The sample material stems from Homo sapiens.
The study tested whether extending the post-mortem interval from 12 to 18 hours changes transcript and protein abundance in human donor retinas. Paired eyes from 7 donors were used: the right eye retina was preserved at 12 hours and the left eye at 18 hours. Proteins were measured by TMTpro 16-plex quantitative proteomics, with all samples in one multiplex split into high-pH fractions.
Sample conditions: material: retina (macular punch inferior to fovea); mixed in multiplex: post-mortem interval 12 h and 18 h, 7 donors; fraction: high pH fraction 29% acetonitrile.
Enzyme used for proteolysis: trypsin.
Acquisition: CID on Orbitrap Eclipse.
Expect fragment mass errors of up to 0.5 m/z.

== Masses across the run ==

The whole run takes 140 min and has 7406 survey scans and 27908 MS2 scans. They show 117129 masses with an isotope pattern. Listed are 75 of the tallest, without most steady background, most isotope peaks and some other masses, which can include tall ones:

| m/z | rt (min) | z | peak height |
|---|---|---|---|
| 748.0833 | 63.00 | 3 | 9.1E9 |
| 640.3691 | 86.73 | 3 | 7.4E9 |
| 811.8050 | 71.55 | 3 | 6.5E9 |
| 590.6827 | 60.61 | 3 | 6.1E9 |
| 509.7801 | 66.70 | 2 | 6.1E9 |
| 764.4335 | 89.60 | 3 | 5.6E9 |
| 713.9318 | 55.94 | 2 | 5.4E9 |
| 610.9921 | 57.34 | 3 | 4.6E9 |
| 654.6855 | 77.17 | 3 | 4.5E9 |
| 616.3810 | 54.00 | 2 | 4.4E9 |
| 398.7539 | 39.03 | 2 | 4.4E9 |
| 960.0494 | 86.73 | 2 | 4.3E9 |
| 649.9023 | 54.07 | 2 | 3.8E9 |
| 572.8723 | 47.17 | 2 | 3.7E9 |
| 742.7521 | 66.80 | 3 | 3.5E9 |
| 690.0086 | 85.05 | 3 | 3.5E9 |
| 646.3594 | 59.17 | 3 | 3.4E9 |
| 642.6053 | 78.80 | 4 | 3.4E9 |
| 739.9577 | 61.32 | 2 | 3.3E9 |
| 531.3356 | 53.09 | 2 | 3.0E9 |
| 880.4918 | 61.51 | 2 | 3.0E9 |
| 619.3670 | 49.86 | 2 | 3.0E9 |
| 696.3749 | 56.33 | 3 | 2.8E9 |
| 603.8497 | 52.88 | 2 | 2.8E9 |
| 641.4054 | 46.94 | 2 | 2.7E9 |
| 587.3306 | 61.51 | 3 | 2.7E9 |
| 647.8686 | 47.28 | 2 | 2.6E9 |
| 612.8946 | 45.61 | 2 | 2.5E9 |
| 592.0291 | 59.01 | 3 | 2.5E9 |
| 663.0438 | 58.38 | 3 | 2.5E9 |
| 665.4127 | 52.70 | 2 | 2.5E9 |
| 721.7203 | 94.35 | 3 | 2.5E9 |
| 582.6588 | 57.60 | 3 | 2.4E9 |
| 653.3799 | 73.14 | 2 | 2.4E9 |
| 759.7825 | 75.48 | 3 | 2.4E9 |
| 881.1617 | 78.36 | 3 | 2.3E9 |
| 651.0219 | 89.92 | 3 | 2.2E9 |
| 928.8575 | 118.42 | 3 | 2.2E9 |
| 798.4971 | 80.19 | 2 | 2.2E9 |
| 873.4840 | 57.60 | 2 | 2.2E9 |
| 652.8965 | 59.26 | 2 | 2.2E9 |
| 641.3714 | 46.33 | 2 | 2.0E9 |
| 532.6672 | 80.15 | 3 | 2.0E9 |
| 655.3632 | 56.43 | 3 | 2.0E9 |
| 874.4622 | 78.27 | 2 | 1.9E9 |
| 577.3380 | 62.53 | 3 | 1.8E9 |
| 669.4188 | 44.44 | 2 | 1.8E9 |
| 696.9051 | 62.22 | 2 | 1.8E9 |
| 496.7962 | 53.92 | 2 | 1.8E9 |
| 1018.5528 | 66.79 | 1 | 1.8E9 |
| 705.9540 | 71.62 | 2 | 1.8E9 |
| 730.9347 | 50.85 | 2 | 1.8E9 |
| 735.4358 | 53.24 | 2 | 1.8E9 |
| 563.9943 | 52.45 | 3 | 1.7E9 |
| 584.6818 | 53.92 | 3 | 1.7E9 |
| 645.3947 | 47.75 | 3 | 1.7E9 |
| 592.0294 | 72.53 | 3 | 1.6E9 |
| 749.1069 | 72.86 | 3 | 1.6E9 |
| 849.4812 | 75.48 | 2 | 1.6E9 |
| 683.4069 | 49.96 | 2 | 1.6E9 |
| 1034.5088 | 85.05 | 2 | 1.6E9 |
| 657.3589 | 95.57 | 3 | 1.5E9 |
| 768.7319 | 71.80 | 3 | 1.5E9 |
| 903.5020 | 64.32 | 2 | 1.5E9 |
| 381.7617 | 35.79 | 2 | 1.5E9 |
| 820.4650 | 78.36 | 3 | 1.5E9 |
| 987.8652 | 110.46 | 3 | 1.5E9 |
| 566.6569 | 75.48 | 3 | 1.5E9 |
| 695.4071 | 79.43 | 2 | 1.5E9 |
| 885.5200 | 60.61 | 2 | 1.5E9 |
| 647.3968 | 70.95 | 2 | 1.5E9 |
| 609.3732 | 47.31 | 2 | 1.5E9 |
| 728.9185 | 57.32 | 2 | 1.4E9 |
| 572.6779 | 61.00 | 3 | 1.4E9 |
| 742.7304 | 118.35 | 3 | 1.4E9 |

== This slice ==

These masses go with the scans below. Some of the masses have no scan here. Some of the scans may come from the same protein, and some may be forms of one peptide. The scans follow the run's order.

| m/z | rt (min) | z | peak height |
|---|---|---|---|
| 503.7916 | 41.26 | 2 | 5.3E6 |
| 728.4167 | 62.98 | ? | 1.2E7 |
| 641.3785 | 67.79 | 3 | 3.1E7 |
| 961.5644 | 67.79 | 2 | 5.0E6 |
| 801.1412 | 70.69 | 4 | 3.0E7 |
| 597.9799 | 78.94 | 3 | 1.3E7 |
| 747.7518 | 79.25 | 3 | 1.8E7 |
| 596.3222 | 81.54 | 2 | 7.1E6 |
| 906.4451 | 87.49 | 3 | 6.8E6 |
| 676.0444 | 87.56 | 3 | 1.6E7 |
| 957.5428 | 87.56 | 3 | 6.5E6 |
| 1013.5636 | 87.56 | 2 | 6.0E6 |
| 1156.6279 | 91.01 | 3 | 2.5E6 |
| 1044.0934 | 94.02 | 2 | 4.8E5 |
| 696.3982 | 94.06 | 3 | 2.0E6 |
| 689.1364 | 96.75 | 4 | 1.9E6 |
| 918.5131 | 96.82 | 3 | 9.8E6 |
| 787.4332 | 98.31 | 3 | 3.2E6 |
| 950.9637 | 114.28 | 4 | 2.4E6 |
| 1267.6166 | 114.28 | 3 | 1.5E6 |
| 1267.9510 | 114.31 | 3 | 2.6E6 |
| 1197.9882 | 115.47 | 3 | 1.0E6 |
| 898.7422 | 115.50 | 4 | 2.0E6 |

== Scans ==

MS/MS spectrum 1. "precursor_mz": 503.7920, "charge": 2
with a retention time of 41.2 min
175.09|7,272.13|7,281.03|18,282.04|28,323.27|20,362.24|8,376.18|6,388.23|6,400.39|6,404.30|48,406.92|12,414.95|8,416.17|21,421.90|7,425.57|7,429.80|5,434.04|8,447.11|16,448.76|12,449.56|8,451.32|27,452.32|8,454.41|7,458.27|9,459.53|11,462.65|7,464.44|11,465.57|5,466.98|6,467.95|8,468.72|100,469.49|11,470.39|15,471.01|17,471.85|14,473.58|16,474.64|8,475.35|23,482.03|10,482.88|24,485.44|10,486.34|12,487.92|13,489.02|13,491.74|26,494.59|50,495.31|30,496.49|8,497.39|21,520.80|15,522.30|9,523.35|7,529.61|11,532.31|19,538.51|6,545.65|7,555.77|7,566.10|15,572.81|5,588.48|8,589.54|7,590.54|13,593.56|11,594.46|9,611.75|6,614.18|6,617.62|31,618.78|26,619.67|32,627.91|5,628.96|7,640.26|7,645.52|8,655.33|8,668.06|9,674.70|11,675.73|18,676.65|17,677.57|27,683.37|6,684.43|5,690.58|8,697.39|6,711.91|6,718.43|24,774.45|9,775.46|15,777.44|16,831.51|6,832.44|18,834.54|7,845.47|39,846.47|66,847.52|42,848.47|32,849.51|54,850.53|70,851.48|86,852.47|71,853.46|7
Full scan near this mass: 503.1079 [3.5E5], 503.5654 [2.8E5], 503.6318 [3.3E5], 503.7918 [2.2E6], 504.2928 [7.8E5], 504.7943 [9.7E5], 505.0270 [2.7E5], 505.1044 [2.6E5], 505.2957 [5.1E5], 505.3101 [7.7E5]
Top candidate: [TMTpro]-GLGWGGR
Confidence: 90%
From: Alpha-1,3/1,6-mannosyltransferase ALG2 (ALG2, Q9H553) (or a close relative)
Assignments: 494.59 (precursor-H2O²⁺); 718.43 (b4); 475.35 (b2 or y4); 532.31 (y5 or b3); 832.44 (b6); 775.46 (b5); 645.52 (y6); 362.24 (b1); 175.09 (y1); 272.13 (y3-NH3)

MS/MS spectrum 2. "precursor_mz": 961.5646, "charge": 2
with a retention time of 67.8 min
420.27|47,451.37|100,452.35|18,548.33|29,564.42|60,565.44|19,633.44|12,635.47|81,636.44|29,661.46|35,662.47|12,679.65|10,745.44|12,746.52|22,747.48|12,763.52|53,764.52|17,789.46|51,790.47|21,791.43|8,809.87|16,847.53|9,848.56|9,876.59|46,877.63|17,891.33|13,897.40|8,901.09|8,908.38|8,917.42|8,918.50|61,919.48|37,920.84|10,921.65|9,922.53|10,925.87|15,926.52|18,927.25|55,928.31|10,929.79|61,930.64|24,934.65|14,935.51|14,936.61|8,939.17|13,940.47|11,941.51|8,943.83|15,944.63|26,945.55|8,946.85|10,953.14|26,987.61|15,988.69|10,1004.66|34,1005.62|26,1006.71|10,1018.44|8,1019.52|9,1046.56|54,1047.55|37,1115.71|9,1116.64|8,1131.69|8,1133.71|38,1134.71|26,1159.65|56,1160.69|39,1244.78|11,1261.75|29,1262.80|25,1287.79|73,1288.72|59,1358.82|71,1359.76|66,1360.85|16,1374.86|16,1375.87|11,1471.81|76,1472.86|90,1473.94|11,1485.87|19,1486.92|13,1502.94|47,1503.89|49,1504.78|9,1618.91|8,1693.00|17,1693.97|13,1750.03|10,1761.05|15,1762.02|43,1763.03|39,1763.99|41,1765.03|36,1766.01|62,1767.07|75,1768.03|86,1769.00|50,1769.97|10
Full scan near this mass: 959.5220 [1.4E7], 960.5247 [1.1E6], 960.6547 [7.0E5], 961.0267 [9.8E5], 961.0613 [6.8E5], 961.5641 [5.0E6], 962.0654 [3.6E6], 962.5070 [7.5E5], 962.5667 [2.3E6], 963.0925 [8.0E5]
Top candidate: [TMTpro]-DQLQEQLQALK[TMTpro]
Confidence: 99%
From: Nuclear mitotic apparatus protein 1 (NUMA1, Q14980)
Assignments: 451.37 (y1); 635.47 (y3); 1471.81 (b10); 1287.79 (b8); 1358.82 (b9); 1359.76 (b9 M+1); 918.50 (b5); 564.42 (y2); 1288.72 (b8 M+1); 1159.65 (b7); 1046.56 (b6); 763.52 (y4); 789.46 (b4); 1503.89 (y10 M+1); 420.27 (b1); 1502.94 (y10); 876.59 (y5); 1160.69 (b7 M+1); 1133.71 (y7); 1047.55 (b6 M+1); 919.48 (b5 M+1); 661.46 (b3); 1004.66 (y6); 548.33 (b2); 636.44 (y3 M+1); 1261.75 (y8); 1134.71 (y7 M+1); 1005.62 (y6 M+1); 1262.80 (y8 M+1); 746.52 (y4-NH3); 790.47 (b4 M+1); 1485.87 (y10-NH3); 565.44 (y2 M+1); 452.35 (y1 M+1); 764.52 (y4 M+1); 877.63 (y5 M+1); 1374.86 (y9); 987.61 (y6-NH3); 1486.92 (y10-NH3 M+1); 745.44 (y4-H2O); 747.48 (y4-NH3 M+1); 662.47 (b3 M+1); 633.44 (a3); 1244.78 (y8-NH3); 1375.87 (y9 M+1); 988.69 (y6-NH3 M+1); 1115.71 (y7-H2O); 1131.69 (a7); 1018.44 (a6)

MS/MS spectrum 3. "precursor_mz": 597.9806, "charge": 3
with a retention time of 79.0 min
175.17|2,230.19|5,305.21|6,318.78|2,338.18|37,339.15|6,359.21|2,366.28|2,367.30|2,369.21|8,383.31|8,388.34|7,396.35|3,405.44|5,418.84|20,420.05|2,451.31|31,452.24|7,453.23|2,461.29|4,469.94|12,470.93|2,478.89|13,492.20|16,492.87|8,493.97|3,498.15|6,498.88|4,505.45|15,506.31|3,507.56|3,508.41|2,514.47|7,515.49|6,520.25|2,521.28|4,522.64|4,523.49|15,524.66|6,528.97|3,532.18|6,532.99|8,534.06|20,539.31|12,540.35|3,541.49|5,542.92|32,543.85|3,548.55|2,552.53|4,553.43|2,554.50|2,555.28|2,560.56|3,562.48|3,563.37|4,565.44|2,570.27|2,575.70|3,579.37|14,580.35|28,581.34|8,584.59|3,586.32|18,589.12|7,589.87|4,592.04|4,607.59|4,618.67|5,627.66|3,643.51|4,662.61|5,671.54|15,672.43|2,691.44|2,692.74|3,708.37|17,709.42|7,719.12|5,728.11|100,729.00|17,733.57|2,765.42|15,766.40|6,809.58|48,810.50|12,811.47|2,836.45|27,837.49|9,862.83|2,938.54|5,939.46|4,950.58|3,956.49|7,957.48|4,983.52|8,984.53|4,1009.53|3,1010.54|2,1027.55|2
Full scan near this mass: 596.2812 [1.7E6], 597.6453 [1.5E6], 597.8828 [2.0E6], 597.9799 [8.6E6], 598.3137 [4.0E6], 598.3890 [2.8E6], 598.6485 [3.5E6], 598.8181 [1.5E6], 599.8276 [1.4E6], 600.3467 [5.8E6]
Top candidate: [TMTpro]-FSPEAFTEQLYR
Confidence: 99%
From: Alpha-1,3/1,6-mannosyltransferase ALG2 (ALG2, Q9H553)
Assignments: 728.11 (b10²⁺); 809.58 (b11²⁺); 338.18 (y2); 542.92 (b7²⁺); 451.31 (y3); 836.45 (b5); 534.06 (b7-H2O²⁺); 418.84 (b5²⁺); 708.37 (y5); 492.20 (b6²⁺); 505.45 (y8-H2O²⁺); 671.54 (b9²⁺); 765.42 (b4); 579.37 (y4); 478.89 (y7²⁺); 469.94 (y7-H2O²⁺); 539.31 (b2); 837.49 (b5 M+1); 983.52 (b6); 383.31 (b4²⁺); 956.49 (y7); 709.42 (y5 M+1); 766.40 (b4 M+1); 521.28 (b2-H2O); 957.48 (y7 M+1); 984.53 (b6 M+1); 540.35 (b2 M+1); 175.17 (y1); 1027.55 (y8)

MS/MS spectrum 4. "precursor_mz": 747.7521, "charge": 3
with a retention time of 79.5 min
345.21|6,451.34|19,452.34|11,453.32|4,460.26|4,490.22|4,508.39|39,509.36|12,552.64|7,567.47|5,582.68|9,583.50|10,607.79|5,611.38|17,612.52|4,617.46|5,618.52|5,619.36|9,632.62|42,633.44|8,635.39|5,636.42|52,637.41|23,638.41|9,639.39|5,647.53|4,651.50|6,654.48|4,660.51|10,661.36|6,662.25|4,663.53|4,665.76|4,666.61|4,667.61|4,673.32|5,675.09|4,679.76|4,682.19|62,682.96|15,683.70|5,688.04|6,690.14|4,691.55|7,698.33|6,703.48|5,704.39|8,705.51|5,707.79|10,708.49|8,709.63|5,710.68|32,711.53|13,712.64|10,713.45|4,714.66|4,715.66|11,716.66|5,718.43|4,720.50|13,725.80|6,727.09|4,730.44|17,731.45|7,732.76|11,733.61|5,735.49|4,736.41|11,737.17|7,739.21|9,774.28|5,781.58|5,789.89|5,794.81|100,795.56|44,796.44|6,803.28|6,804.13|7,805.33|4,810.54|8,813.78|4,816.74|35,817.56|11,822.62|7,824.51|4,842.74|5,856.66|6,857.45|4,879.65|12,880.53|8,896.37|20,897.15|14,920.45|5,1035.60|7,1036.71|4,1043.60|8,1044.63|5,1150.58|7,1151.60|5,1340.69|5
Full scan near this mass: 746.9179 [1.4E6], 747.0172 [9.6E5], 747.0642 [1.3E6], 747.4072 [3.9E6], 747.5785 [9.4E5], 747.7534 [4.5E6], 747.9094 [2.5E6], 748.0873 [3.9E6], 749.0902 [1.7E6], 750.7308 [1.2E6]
Top candidate: [TMTpro]-TLQQMEEVVGSVQGK[TMTpro]
Confidence: 90%
From: Tetratricopeptide repeat protein 5 (TTC5, Q8N0Z6)
Assignments: 794.81 (b12-H2O²⁺); 682.19 (b9²⁺); 636.42 (y3); 632.62 (b8²⁺); 508.39 (y2); 710.68 (b10²⁺); 637.41 (y3 M+1); 896.37 (b14²⁺); 451.34 (y1); 879.65 (y6); 509.36 (y2 M+1); 582.68 (b7²⁺); 619.36 (a3 or y3-NH3); 880.53 (y6 M+1); 822.62 (y5); 1035.60 (b6); 1036.71 (b6 M+1); 735.49 (y4); 647.53 (b3)

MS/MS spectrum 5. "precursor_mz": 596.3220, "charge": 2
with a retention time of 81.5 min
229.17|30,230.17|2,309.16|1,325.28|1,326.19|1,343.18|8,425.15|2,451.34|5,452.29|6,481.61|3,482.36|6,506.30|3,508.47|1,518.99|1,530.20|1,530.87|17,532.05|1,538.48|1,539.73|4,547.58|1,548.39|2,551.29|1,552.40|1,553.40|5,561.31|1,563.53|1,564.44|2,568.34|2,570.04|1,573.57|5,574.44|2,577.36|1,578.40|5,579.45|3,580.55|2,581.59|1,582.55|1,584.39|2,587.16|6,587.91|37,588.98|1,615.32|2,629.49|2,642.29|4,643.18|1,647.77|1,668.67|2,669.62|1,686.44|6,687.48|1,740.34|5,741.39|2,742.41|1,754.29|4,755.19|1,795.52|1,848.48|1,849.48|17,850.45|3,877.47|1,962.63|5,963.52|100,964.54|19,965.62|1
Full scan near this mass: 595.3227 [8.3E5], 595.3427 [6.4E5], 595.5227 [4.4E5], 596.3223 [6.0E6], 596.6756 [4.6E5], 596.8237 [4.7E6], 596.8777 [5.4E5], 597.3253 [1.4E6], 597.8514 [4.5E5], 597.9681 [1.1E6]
Top candidate: [TMTpro]-FYAYNPL
Confidence: 99%
From: Aflatoxin B1 aldehyde reductase member 2 (AKR7A2, O43488) (or a close relative)
Assignments: 963.52 (b5); 229.17 (y2); 964.54 (b5 M+1); 849.48 (b4); 343.18 (y3); 686.44 (b3); 452.29 (b1); 740.34 (y6); 850.45 (b4 M+1); 506.30 (y4); 741.39 (y6 M+1); 687.48 (b3 M+1)

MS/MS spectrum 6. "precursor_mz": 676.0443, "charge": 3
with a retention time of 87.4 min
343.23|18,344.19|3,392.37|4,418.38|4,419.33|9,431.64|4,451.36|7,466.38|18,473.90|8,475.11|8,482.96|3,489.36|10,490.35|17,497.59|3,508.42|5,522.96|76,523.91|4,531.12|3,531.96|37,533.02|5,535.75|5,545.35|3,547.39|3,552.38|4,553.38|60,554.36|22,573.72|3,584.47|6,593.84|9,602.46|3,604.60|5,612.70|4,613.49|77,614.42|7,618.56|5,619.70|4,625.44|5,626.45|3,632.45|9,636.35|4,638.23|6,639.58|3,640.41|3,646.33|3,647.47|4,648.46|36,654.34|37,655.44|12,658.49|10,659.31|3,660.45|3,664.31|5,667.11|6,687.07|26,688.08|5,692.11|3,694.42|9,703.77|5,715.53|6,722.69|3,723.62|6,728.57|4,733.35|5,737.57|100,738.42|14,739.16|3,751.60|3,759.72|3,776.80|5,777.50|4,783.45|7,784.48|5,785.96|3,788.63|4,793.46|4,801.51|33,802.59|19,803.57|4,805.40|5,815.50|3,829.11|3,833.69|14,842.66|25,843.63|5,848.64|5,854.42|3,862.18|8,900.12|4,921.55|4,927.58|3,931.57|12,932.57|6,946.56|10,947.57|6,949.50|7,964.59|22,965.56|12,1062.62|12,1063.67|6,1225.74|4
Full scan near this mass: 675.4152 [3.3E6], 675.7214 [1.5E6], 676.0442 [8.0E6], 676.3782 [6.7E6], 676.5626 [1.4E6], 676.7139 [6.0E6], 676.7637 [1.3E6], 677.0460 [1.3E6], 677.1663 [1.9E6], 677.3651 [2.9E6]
Top candidate: [TMTpro]-VESLESLYFTPIPAR
Confidence: 99%
From: Nuclear mitotic apparatus protein 1 (NUMA1, Q14980)
Assignments: 737.57 (b10²⁺); 613.49 (b8²⁺); 522.96 (b7-H2O²⁺); 553.38 (y5); 654.34 (y6); 531.96 (b7²⁺); 801.51 (y7); 687.07 (b9²⁺); 842.66 (b12²⁺); 964.59 (y8); 554.36 (y5 M+1); 802.59 (y7 M+1); 343.23 (y3); 833.69 (b12-H2O²⁺); 931.57 (b6-H2O); 965.56 (y8 M+1); 1062.62 (b7); 655.44 (y6 M+1); 946.56 (y8-H2O); 473.90 (y8-H2O²⁺); 949.50 (b6); 1063.67 (b7 M+1); 932.57 (b6-H2O M+1); 1225.74 (b8); 647.47 (y11²⁺)

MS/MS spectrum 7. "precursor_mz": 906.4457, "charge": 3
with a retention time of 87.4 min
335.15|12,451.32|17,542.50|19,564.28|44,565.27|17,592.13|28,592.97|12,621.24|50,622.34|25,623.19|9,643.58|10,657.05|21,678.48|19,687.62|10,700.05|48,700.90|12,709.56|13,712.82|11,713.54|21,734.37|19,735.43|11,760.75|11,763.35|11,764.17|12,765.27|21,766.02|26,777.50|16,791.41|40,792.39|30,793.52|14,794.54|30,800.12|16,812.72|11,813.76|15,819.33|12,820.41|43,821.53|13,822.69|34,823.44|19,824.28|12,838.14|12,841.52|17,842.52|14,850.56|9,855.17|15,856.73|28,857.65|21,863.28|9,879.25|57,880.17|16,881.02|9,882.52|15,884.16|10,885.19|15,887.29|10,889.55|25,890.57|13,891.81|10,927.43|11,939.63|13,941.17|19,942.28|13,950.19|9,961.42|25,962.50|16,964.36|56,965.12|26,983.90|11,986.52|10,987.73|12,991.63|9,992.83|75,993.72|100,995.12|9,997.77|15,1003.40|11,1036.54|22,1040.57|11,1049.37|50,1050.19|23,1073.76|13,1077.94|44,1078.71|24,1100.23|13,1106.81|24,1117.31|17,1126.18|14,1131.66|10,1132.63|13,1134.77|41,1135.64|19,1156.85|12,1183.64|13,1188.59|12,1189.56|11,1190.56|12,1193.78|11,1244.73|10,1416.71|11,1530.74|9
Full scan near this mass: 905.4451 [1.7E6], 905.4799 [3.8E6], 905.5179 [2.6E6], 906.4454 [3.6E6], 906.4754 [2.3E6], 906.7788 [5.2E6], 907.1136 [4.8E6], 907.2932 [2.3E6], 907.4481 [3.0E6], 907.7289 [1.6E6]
Top candidate: [TMTpro]-MYSDGQSETILGGLGLGLGGGDC[Carbamidomethyl]R
Confidence: 90%
From: Aflatoxin B1 aldehyde reductase member 2 (AKR7A2, O43488)
Assignments: 992.83 (b17²⁺); 879.25 (b14²⁺); 964.36 (b16²⁺); 621.24 (y6); 1049.37 (b18²⁺); 1077.94 (b19²⁺); 564.28 (y5); 1134.77 (b21²⁺); 791.41 (y8); 822.69 (b13²⁺); 622.34 (y6 M+1); 961.42 (y10); 734.37 (y7); 565.27 (y5 M+1); 962.50 (y10 M+1); 1188.59 (y13); 335.15 (y2); 1189.56 (y13 M+1); 1416.71 (b10); 735.43 (y7 M+1); 1131.66 (y12); 986.52 (b6)

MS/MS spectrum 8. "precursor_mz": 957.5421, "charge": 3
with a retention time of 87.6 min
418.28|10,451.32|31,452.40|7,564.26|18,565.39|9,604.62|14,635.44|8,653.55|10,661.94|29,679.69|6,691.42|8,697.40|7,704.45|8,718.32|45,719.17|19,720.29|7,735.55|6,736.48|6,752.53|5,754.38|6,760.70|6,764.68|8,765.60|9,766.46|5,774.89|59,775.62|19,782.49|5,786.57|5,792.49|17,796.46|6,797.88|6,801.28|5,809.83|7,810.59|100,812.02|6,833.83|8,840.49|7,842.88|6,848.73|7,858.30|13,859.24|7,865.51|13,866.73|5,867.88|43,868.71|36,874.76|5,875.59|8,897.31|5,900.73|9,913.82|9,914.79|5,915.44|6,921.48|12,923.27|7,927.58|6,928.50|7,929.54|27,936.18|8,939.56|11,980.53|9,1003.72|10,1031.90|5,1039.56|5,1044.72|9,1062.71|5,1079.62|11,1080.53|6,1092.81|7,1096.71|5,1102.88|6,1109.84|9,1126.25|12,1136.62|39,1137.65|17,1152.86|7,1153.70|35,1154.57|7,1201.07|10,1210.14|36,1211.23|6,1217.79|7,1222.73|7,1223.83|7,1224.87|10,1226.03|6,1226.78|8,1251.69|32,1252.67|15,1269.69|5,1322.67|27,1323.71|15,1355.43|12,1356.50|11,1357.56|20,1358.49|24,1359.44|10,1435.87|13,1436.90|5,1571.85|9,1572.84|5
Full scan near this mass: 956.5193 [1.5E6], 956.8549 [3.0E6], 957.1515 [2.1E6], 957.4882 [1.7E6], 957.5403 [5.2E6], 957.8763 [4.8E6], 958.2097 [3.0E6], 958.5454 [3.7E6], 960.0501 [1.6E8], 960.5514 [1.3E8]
Top candidate: [TMTpro]-DK[TMTpro]VQENLLAN[Deamidated]GVDLVTYITR
Confidence: 90%
Lower-ranked matches: [TMTpro]-DK[TMTpro]VQEN[Deamidated]LLANGVDLVTYITR 5%
From: V-type proton ATPase subunit C 1 (ATP6V1C1, P21283)
Assignments (best match): 810.59 (b9²⁺); 774.89 (y14²⁺); 718.32 (y13²⁺); 867.88 (b10²⁺); 1136.62 (y10); 1251.69 (y11); 661.94 (y12²⁺ or b6²⁺); 1322.67 (y12 or b6); 1137.65 (y10 M+1); 1252.67 (y11 M+1); 1435.87 (b7 or y13); 865.51 (y7); 1079.62 (y9 or b4); 1003.72 (b13²⁺); 1109.84 (b15²⁺); 980.53 (y8); 635.44 (y5-H2O); 752.53 (y6)

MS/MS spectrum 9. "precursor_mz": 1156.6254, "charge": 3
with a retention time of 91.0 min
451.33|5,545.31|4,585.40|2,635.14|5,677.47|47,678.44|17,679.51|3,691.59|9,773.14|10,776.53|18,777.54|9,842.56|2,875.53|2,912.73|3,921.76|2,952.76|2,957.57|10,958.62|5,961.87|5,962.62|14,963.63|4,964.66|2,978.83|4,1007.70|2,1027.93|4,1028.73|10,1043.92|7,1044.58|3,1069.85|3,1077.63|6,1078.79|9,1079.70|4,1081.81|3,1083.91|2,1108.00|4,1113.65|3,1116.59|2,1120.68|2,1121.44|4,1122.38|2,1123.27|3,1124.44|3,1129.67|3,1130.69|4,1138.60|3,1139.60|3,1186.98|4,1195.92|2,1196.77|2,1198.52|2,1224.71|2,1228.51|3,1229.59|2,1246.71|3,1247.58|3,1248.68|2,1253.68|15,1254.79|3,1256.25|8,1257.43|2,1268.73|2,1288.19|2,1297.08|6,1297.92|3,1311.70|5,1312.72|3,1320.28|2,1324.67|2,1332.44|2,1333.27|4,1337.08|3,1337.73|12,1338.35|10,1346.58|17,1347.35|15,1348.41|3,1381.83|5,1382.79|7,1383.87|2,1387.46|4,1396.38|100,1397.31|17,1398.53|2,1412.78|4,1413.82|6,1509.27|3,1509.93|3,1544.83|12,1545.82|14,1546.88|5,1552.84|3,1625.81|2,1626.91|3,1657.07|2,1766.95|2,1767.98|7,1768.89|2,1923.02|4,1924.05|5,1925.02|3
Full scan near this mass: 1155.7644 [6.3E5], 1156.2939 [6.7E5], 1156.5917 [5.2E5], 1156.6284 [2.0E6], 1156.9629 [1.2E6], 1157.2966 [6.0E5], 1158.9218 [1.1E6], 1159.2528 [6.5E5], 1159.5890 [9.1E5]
Top candidate: [TMTpro]-SLSHIDPDVLYPSLN[Deamidated]VTSFDSVVPEK[TMTpro]
Confidence: 75%
From: Alpha-1,3/1,6-mannosyltransferase ALG2 (ALG2, Q9H553), if the peptide is right
Assignments: 1396.38 (b23²⁺); 677.47 (y3); 776.53 (y4); 1346.58 (b22²⁺); 678.44 (y3 M+1); 1253.68 (b20²⁺); 962.62 (y6); 1545.82 (b11 M+1); 1544.83 (b11); 1337.73 (b22-H2O²⁺); 957.57 (b6); 1028.73 (b16²⁺); 773.14 (b11²⁺); 691.59 (b10²⁺); 777.54 (y4 M+1); 1256.25 (y20²⁺); 1077.63 (y7); 958.62 (b6 M+1); 1311.70 (y9); 451.33 (y1); 1381.83 (b10); 1924.05 (y15); 1412.78 (y10); 963.63 (y6 M+1); 1312.72 (y9 M+1); 1925.02 (y15 M+1); 1509.27 (b25²⁺); 1626.91 (y12); 842.56 (b5); 1268.73 (b9); 875.53 (y5); 1224.71 (y8)

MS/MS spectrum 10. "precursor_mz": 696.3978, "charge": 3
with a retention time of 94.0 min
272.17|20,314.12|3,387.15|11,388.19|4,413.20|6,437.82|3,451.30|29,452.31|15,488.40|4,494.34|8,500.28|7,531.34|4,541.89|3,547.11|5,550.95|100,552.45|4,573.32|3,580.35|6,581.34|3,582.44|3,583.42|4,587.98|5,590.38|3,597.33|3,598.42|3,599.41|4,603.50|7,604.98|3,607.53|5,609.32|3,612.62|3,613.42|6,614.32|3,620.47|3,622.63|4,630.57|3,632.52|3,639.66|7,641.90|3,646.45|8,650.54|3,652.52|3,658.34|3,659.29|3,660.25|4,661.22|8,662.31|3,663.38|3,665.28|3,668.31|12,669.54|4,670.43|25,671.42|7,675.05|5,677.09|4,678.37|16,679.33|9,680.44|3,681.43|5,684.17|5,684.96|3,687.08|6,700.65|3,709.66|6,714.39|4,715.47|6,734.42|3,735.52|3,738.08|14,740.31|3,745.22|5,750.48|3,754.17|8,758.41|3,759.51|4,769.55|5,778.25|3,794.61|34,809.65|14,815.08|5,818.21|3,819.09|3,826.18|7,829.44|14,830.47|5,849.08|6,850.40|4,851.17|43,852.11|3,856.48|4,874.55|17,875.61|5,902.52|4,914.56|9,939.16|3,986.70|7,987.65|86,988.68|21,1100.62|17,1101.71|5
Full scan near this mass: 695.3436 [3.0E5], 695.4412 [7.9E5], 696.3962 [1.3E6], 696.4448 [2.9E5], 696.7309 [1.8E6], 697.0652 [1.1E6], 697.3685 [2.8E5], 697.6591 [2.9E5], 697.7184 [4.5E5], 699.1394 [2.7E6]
Top candidate: [TMTpro]-ILDIDIPM[Oxidation]SVGIIDPR
Confidence: 99%
From: Alpha-globin transcription factor CP2 (TFCP2, Q12800)
Assignments: 550.95 (y10²⁺); 987.65 (b6); 851.17 (b13²⁺); 794.61 (b12²⁺); 670.43 (y6); 988.68 (b6 M+1); 272.17 (y2); 874.55 (b5); 1100.62 (y10); 738.08 (b11²⁺); 387.15 (y3); 646.45 (b3); 500.28 (y4); 671.42 (y6 M+1); 613.42 (y5); 1101.71 (y10 M+1); 875.61 (b5 M+1); 769.55 (y7); 531.34 (b2); 856.48 (y8); 759.51 (b4); 388.19 (y3 M+1); 614.32 (y5 M+1)

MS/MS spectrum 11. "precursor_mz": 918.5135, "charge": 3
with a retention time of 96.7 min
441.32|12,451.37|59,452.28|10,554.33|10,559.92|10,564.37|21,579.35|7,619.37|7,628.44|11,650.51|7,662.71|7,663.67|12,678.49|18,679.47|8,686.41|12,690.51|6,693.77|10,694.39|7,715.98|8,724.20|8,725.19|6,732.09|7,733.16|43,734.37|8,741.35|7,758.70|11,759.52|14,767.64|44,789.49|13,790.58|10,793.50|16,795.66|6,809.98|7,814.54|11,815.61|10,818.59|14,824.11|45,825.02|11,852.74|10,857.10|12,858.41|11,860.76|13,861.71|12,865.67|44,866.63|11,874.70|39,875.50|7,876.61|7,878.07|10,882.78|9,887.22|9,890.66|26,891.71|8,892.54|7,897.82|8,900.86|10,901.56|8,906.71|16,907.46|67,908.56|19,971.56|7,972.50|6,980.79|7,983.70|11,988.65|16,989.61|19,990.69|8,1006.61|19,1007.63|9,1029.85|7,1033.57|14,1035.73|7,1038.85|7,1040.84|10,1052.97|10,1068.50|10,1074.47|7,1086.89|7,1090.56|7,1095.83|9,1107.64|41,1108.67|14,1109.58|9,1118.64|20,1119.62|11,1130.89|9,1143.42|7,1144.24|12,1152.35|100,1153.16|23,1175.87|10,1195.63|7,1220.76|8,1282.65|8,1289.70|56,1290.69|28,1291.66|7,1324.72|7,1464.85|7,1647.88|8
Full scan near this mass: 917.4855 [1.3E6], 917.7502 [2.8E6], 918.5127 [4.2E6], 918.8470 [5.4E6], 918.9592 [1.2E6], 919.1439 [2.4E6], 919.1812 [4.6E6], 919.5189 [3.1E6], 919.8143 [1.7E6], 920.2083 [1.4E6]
Top candidate: [TMTpro]-LEELSLEGNPFLTVNDNLK[TMTpro]
Confidence: 99%
From: Leucine-rich repeat and WD repeat-containing protein 1 (LRWD1, Q9UFC0)
Assignments: 1152.35 (b18²⁺); 907.46 (y5); 451.37 (y1); 1289.70 (b9); 824.11 (b12²⁺); 767.64 (b11²⁺); 865.67 (b13-H2O²⁺); 733.16 (y10²⁺); 1107.64 (y7); 874.70 (b13²⁺); 1290.69 (b9 M+1); 564.37 (y2); 1118.64 (b7); 989.61 (b6); 908.56 (y5 M+1); 1006.61 (y6); 678.49 (y3); 793.50 (y4); 818.59 (y12²⁺); 1108.67 (y7 M+1); 789.49 (b4); 1119.62 (b7 M+1); 858.41 (b5-H2O); 554.33 (y7²⁺); 452.28 (y1 M+1); 1007.63 (y6 M+1); 679.47 (y3 M+1); 990.69 (b6 M+1); 1220.76 (y8); 1464.85 (y10); 971.56 (b6-H2O)

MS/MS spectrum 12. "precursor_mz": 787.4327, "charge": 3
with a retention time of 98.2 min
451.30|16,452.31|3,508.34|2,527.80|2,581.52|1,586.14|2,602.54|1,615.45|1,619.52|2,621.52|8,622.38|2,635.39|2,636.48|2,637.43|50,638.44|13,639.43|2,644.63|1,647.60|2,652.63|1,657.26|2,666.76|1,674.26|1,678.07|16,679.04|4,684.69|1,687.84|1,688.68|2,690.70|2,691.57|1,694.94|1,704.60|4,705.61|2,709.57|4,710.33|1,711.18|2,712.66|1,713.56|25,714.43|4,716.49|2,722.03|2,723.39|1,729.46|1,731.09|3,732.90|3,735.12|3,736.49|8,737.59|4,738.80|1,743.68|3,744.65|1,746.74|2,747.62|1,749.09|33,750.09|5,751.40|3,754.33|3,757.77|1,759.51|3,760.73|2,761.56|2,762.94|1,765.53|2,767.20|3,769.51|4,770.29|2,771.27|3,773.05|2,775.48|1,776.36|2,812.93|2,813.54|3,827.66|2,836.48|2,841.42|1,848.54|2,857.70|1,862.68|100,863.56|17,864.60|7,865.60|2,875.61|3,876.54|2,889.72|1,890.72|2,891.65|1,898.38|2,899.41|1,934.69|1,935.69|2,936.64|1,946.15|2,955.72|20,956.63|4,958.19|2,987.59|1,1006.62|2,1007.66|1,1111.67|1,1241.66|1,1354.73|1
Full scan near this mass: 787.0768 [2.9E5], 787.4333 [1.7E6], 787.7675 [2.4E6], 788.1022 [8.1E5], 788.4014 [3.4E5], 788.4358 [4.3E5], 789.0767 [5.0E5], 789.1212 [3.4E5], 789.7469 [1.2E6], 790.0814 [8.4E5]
Top candidate: [TMTpro]-EALMEEYAIAAQVWK[TMTpro]
Confidence: 99%
From: AMP deaminase 3 (AMPD3, Q01432)
Assignments: 862.68 (b13²⁺); 637.43 (y2); 749.09 (b11²⁺); 713.56 (b10²⁺); 955.72 (b14²⁺ or y14-NH3²⁺); 678.07 (b9²⁺); 451.30 (y1); 638.44 (y2 M+1); 736.49 (y3); 621.52 (b8²⁺); 737.59 (y3 M+1); 452.31 (y1 M+1); 732.90 (y10-H2O²⁺); 935.69 (y5); 1006.62 (y6); 812.93 (b12²⁺); 1007.66 (y6 M+1); 936.64 (y5 M+1)

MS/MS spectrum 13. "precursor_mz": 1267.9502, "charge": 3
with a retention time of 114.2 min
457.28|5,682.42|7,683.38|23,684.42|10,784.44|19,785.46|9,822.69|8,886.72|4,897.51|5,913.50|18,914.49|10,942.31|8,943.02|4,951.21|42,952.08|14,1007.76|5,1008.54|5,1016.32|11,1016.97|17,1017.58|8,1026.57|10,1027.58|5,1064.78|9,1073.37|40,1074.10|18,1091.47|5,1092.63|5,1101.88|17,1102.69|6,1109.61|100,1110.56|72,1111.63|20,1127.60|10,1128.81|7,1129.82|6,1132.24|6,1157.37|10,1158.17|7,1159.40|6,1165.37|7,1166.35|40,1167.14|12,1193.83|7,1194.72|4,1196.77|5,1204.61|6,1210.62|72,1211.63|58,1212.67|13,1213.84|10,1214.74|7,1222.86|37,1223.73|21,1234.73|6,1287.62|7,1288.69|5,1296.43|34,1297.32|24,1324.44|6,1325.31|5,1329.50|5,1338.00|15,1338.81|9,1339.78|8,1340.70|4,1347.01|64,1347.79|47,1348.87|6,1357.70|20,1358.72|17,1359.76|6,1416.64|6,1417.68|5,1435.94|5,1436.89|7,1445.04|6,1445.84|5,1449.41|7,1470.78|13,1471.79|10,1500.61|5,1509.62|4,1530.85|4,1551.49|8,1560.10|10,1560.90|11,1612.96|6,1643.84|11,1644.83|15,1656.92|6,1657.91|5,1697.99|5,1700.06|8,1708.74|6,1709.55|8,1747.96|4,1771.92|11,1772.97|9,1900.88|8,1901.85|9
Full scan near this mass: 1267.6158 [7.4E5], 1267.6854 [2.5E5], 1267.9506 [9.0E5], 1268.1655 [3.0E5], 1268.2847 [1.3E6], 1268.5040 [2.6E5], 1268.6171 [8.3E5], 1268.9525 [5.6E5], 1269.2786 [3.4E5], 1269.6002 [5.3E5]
Top candidate: [TMTpro]-LTYSQETC[Carbamidomethyl]EN[Deamidated]LQEMLGELFTPVETPEAPNR
Confidence: 60%
Lower-ranked matches: [TMTpro]-LTYSQETC[Carbamidomethyl]ENLQ[Deamidated]EMLGELFTPVETPEAPNR 25%
From: Syntaxin-binding protein 5 (STXBP5, Q5T5C0)
Assignments (best match): 1109.61 (y10); 1110.56 (y10 M+1); 1210.62 (y11); 1347.01 (b20²⁺); 1211.63 (y11 M+1); 951.21 (y17²⁺); 1073.37 (b15²⁺); 1166.35 (b17²⁺); 1222.86 (b18²⁺); 1296.43 (b19²⁺); 683.38 (y6); 1357.70 (y12); 784.44 (y7); 913.50 (y8); 1016.97 (b14²⁺); 1101.88 (b16²⁺); 1358.72 (y12 M+1); 1338.00 (y23²⁺ or b20-H2O²⁺); 1644.83 (b11); 1470.78 (y13); 1560.90 (y27²⁺); 1471.79 (y13 M+1); 1127.60 (b7); 684.42 (y6 M+1); 914.49 (y8 M+1); 1026.57 (b6); 785.46 (y7 M+1); 1064.78 (b15-H2O²⁺); 1551.49 (b24-H2O²⁺); 1900.88 (y17); 1287.62 (b8); 682.42 (b3); 1193.83 (y21²⁺); 1416.64 (b9); 1656.92 (y15); 1657.91 (y15 M+1); 1027.58 (b6 M+1); 1417.68 (b9 M+1); 1008.54 (b6-H2O); 457.28 (y4); 1288.69 (b8 M+1); 1092.63 (y10-NH3); 897.51 (b5)

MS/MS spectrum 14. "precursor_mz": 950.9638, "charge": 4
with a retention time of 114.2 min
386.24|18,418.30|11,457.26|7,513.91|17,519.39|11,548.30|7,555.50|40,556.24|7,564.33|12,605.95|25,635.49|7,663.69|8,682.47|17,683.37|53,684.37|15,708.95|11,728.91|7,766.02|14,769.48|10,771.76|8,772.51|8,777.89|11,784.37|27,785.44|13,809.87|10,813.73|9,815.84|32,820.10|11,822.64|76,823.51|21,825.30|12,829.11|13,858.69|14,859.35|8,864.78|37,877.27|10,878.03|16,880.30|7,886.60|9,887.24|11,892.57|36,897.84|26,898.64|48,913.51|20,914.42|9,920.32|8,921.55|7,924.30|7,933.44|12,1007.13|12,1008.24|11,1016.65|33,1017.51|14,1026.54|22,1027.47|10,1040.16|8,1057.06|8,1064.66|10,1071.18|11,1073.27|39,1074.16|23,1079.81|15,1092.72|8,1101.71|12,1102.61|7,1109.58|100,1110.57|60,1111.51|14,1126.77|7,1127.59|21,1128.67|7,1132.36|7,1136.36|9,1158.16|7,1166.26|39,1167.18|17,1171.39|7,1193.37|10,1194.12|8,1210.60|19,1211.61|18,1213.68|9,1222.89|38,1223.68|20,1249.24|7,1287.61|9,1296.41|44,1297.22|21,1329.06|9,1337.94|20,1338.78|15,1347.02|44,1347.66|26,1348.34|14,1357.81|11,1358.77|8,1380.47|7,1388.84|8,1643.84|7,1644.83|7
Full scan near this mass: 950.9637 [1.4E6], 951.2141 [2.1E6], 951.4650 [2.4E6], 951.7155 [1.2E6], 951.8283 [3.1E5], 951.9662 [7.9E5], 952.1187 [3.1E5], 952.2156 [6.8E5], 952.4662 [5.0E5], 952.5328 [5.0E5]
Top candidate: [TMTpro]-LTYSQETC[Carbamidomethyl]ENLQEMLGELFTPVETPEAPNR
Confidence: 99%
From: Syntaxin-binding protein 5 (STXBP5, Q5T5C0)
Assignments: 1109.58 (y10); 822.64 (b11²⁺); 1110.57 (y10 M+1); 683.37 (y6); 1347.02 (b20²⁺); 1296.41 (b19²⁺); 555.50 (y10²⁺); 1073.27 (b15²⁺); 1166.26 (b17²⁺); 1222.89 (b18²⁺); 1016.65 (b14²⁺); 784.37 (y7); 605.95 (y11²⁺); 1026.54 (b6); 1127.59 (b7); 1337.94 (y23²⁺ or b20-H2O²⁺); 913.51 (y8); 1210.60 (y11); 386.24 (y3); 682.47 (b3); 684.37 (y6 M+1); 1079.81 (y19²⁺); 829.11 (y15²⁺); 785.44 (y7 M+1); 1101.71 (b16²⁺); 519.39 (b2); 418.30 (b1); 1357.81 (y12); 820.10 (y15-H2O²⁺); 1193.37 (y21²⁺); 769.48 (b4); 1027.47 (b6 M+1); 914.42 (y8 M+1); 1287.61 (b8); 1136.36 (y20²⁺); 1213.68 (b18-H2O²⁺); 1092.72 (b16-H2O²⁺); 1358.77 (y12 M+1); 1643.84 (b11); 1128.67 (b7 M+1); 1644.83 (b11 M+1); 457.26 (y4)

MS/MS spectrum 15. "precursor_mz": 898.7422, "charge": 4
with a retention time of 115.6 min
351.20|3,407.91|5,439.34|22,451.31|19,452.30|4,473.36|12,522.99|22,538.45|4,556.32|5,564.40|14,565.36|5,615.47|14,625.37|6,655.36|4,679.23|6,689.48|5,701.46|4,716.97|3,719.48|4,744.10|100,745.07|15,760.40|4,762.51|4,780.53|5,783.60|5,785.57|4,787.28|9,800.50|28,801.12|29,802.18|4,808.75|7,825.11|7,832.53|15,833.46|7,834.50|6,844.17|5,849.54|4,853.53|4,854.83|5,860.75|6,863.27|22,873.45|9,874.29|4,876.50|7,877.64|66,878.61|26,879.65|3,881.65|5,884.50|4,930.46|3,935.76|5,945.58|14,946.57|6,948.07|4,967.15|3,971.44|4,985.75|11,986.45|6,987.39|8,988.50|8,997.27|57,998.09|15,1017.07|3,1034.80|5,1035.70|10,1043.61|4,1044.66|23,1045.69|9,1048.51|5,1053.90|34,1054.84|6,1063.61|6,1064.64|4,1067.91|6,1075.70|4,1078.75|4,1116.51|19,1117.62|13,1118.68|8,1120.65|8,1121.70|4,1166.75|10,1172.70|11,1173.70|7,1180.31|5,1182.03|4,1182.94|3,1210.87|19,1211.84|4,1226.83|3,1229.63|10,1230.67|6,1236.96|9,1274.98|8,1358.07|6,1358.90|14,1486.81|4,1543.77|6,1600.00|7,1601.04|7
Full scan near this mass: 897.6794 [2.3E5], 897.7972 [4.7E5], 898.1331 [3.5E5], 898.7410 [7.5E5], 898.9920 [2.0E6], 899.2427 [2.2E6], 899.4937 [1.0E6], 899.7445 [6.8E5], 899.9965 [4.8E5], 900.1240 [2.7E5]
Top candidate: [TMTpro]-AEITLLVQGQELPEFWEALGGEPSEIK[TMTpro]
Confidence: 99%
From: Protein flightless-1 homolog (FLII, Q13045)
Assignments: 744.10 (b11²⁺); 877.64 (y5); 997.27 (y15²⁺); 1053.90 (y16²⁺); 800.50 (b12²⁺); 878.61 (y5 M+1); 1044.66 (b7); 439.34 (y5²⁺); 522.99 (b7²⁺); 1210.87 (y19²⁺); 451.31 (y1); 832.53 (b5); 564.40 (y2); 615.47 (b9²⁺); 945.58 (b6); 473.36 (b6²⁺); 1172.70 (b8); 1229.63 (b9); 1045.69 (b7 M+1); 1236.96 (b19²⁺); 987.39 (b15²⁺); 1120.65 (y8); 1274.98 (y20²⁺); 833.46 (b5 M+1); 1173.70 (b8 M+1); 946.57 (b6 M+1); 1063.61 (y7); 1230.67 (b9 M+1); 780.53 (y4); 565.36 (y2 M+1); 719.48 (b4); 762.51 (y4-H2O); 701.46 (b4-H2O); 1121.70 (y8 M+1); 1182.03 (y18²⁺); 1064.64 (y7 M+1); 452.30 (y1 M+1); 1486.81 (b11)

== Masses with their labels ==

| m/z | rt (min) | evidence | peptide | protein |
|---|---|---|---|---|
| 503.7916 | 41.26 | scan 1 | [TMTpro]-GLGWGGR | ALG2 (or a close relative) |
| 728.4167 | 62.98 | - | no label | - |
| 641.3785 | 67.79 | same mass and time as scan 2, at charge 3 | [TMTpro]-DQLQEQLQALK[TMTpro] | NUMA1 |
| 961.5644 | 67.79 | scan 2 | [TMTpro]-DQLQEQLQALK[TMTpro] | NUMA1 |
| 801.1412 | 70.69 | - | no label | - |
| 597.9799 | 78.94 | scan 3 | [TMTpro]-FSPEAFTEQLYR | ALG2 |
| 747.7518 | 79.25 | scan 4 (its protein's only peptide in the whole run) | [TMTpro]-TLQQMEEVVGSVQGK[TMTpro] | TTC5 (rests on one peptide) |
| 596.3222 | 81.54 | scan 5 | [TMTpro]-FYAYNPL | AKR7A2 (or a close relative) |
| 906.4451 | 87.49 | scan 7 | [TMTpro]-MYSDGQSETILGGLGLGLGGGDC[Carbamidomethyl]R | AKR7A2 |
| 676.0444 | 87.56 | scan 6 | [TMTpro]-VESLESLYFTPIPAR | NUMA1 |
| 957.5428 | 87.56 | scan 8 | [TMTpro]-DK[TMTpro]VQENLLAN[Deamidated]GVDLVTYITR (site uncertain) | ATP6V1C1 |
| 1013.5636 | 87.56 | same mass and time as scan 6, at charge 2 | [TMTpro]-VESLESLYFTPIPAR | NUMA1 |
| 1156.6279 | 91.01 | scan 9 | [TMTpro]-SLSHIDPDVLYPSLN[Deamidated]VTSFDSVVPEK[TMTpro] (uncertain) | ALG2, if the peptide is right |
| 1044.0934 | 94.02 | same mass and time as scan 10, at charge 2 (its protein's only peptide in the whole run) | [TMTpro]-ILDIDIPM[Oxidation]SVGIIDPR | TFCP2 (rests on one peptide) |
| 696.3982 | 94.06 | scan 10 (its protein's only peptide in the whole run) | [TMTpro]-ILDIDIPM[Oxidation]SVGIIDPR | TFCP2 (rests on one peptide) |
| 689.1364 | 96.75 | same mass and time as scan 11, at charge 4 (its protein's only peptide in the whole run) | [TMTpro]-LEELSLEGNPFLTVNDNLK[TMTpro] | LRWD1 (rests on one peptide) |
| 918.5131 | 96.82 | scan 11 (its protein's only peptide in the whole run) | [TMTpro]-LEELSLEGNPFLTVNDNLK[TMTpro] | LRWD1 (rests on one peptide) |
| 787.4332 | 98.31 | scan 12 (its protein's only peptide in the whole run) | [TMTpro]-EALMEEYAIAAQVWK[TMTpro] | AMPD3 (rests on one peptide) |
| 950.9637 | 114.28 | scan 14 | [TMTpro]-LTYSQETC[Carbamidomethyl]ENLQEMLGELFTPVETPEAPNR | STXBP5 |
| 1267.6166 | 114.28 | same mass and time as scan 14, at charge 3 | [TMTpro]-LTYSQETC[Carbamidomethyl]ENLQEMLGELFTPVETPEAPNR | STXBP5 |
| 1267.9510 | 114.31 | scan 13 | [TMTpro]-LTYSQETC[Carbamidomethyl]EN[Deamidated]LQEMLGELFTPVETPEAPNR (uncertain) | STXBP5 |
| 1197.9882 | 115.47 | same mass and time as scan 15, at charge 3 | [TMTpro]-AEITLLVQGQELPEFWEALGGEPSEIK[TMTpro] | FLII |
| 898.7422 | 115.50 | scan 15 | [TMTpro]-AEITLLVQGQELPEFWEALGGEPSEIK[TMTpro] | FLII |

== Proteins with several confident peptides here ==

- Scans 1 and 3: 2 peptides of Alpha-1,3/1,6-mannosyltransferase ALG2 (ALG2, Q9H553). These scans cover residues 78-84 and 398-409 of its 416 residues. 1 of the peptides could also come from a close relative. Scan 9 may belong here too.
- Scans 2 and 6: 2 peptides of Nuclear mitotic apparatus protein 1 (NUMA1, Q14980). These scans cover residues 698-708 and 1767-1781 of its 2115 residues.
- Scans 5 and 7: 2 peptides of Aflatoxin B1 aldehyde reductase member 2 (AKR7A2, O43488). These scans cover residues 76-99 and 222-228 of its 359 residues. 1 of the peptides could also come from a close relative.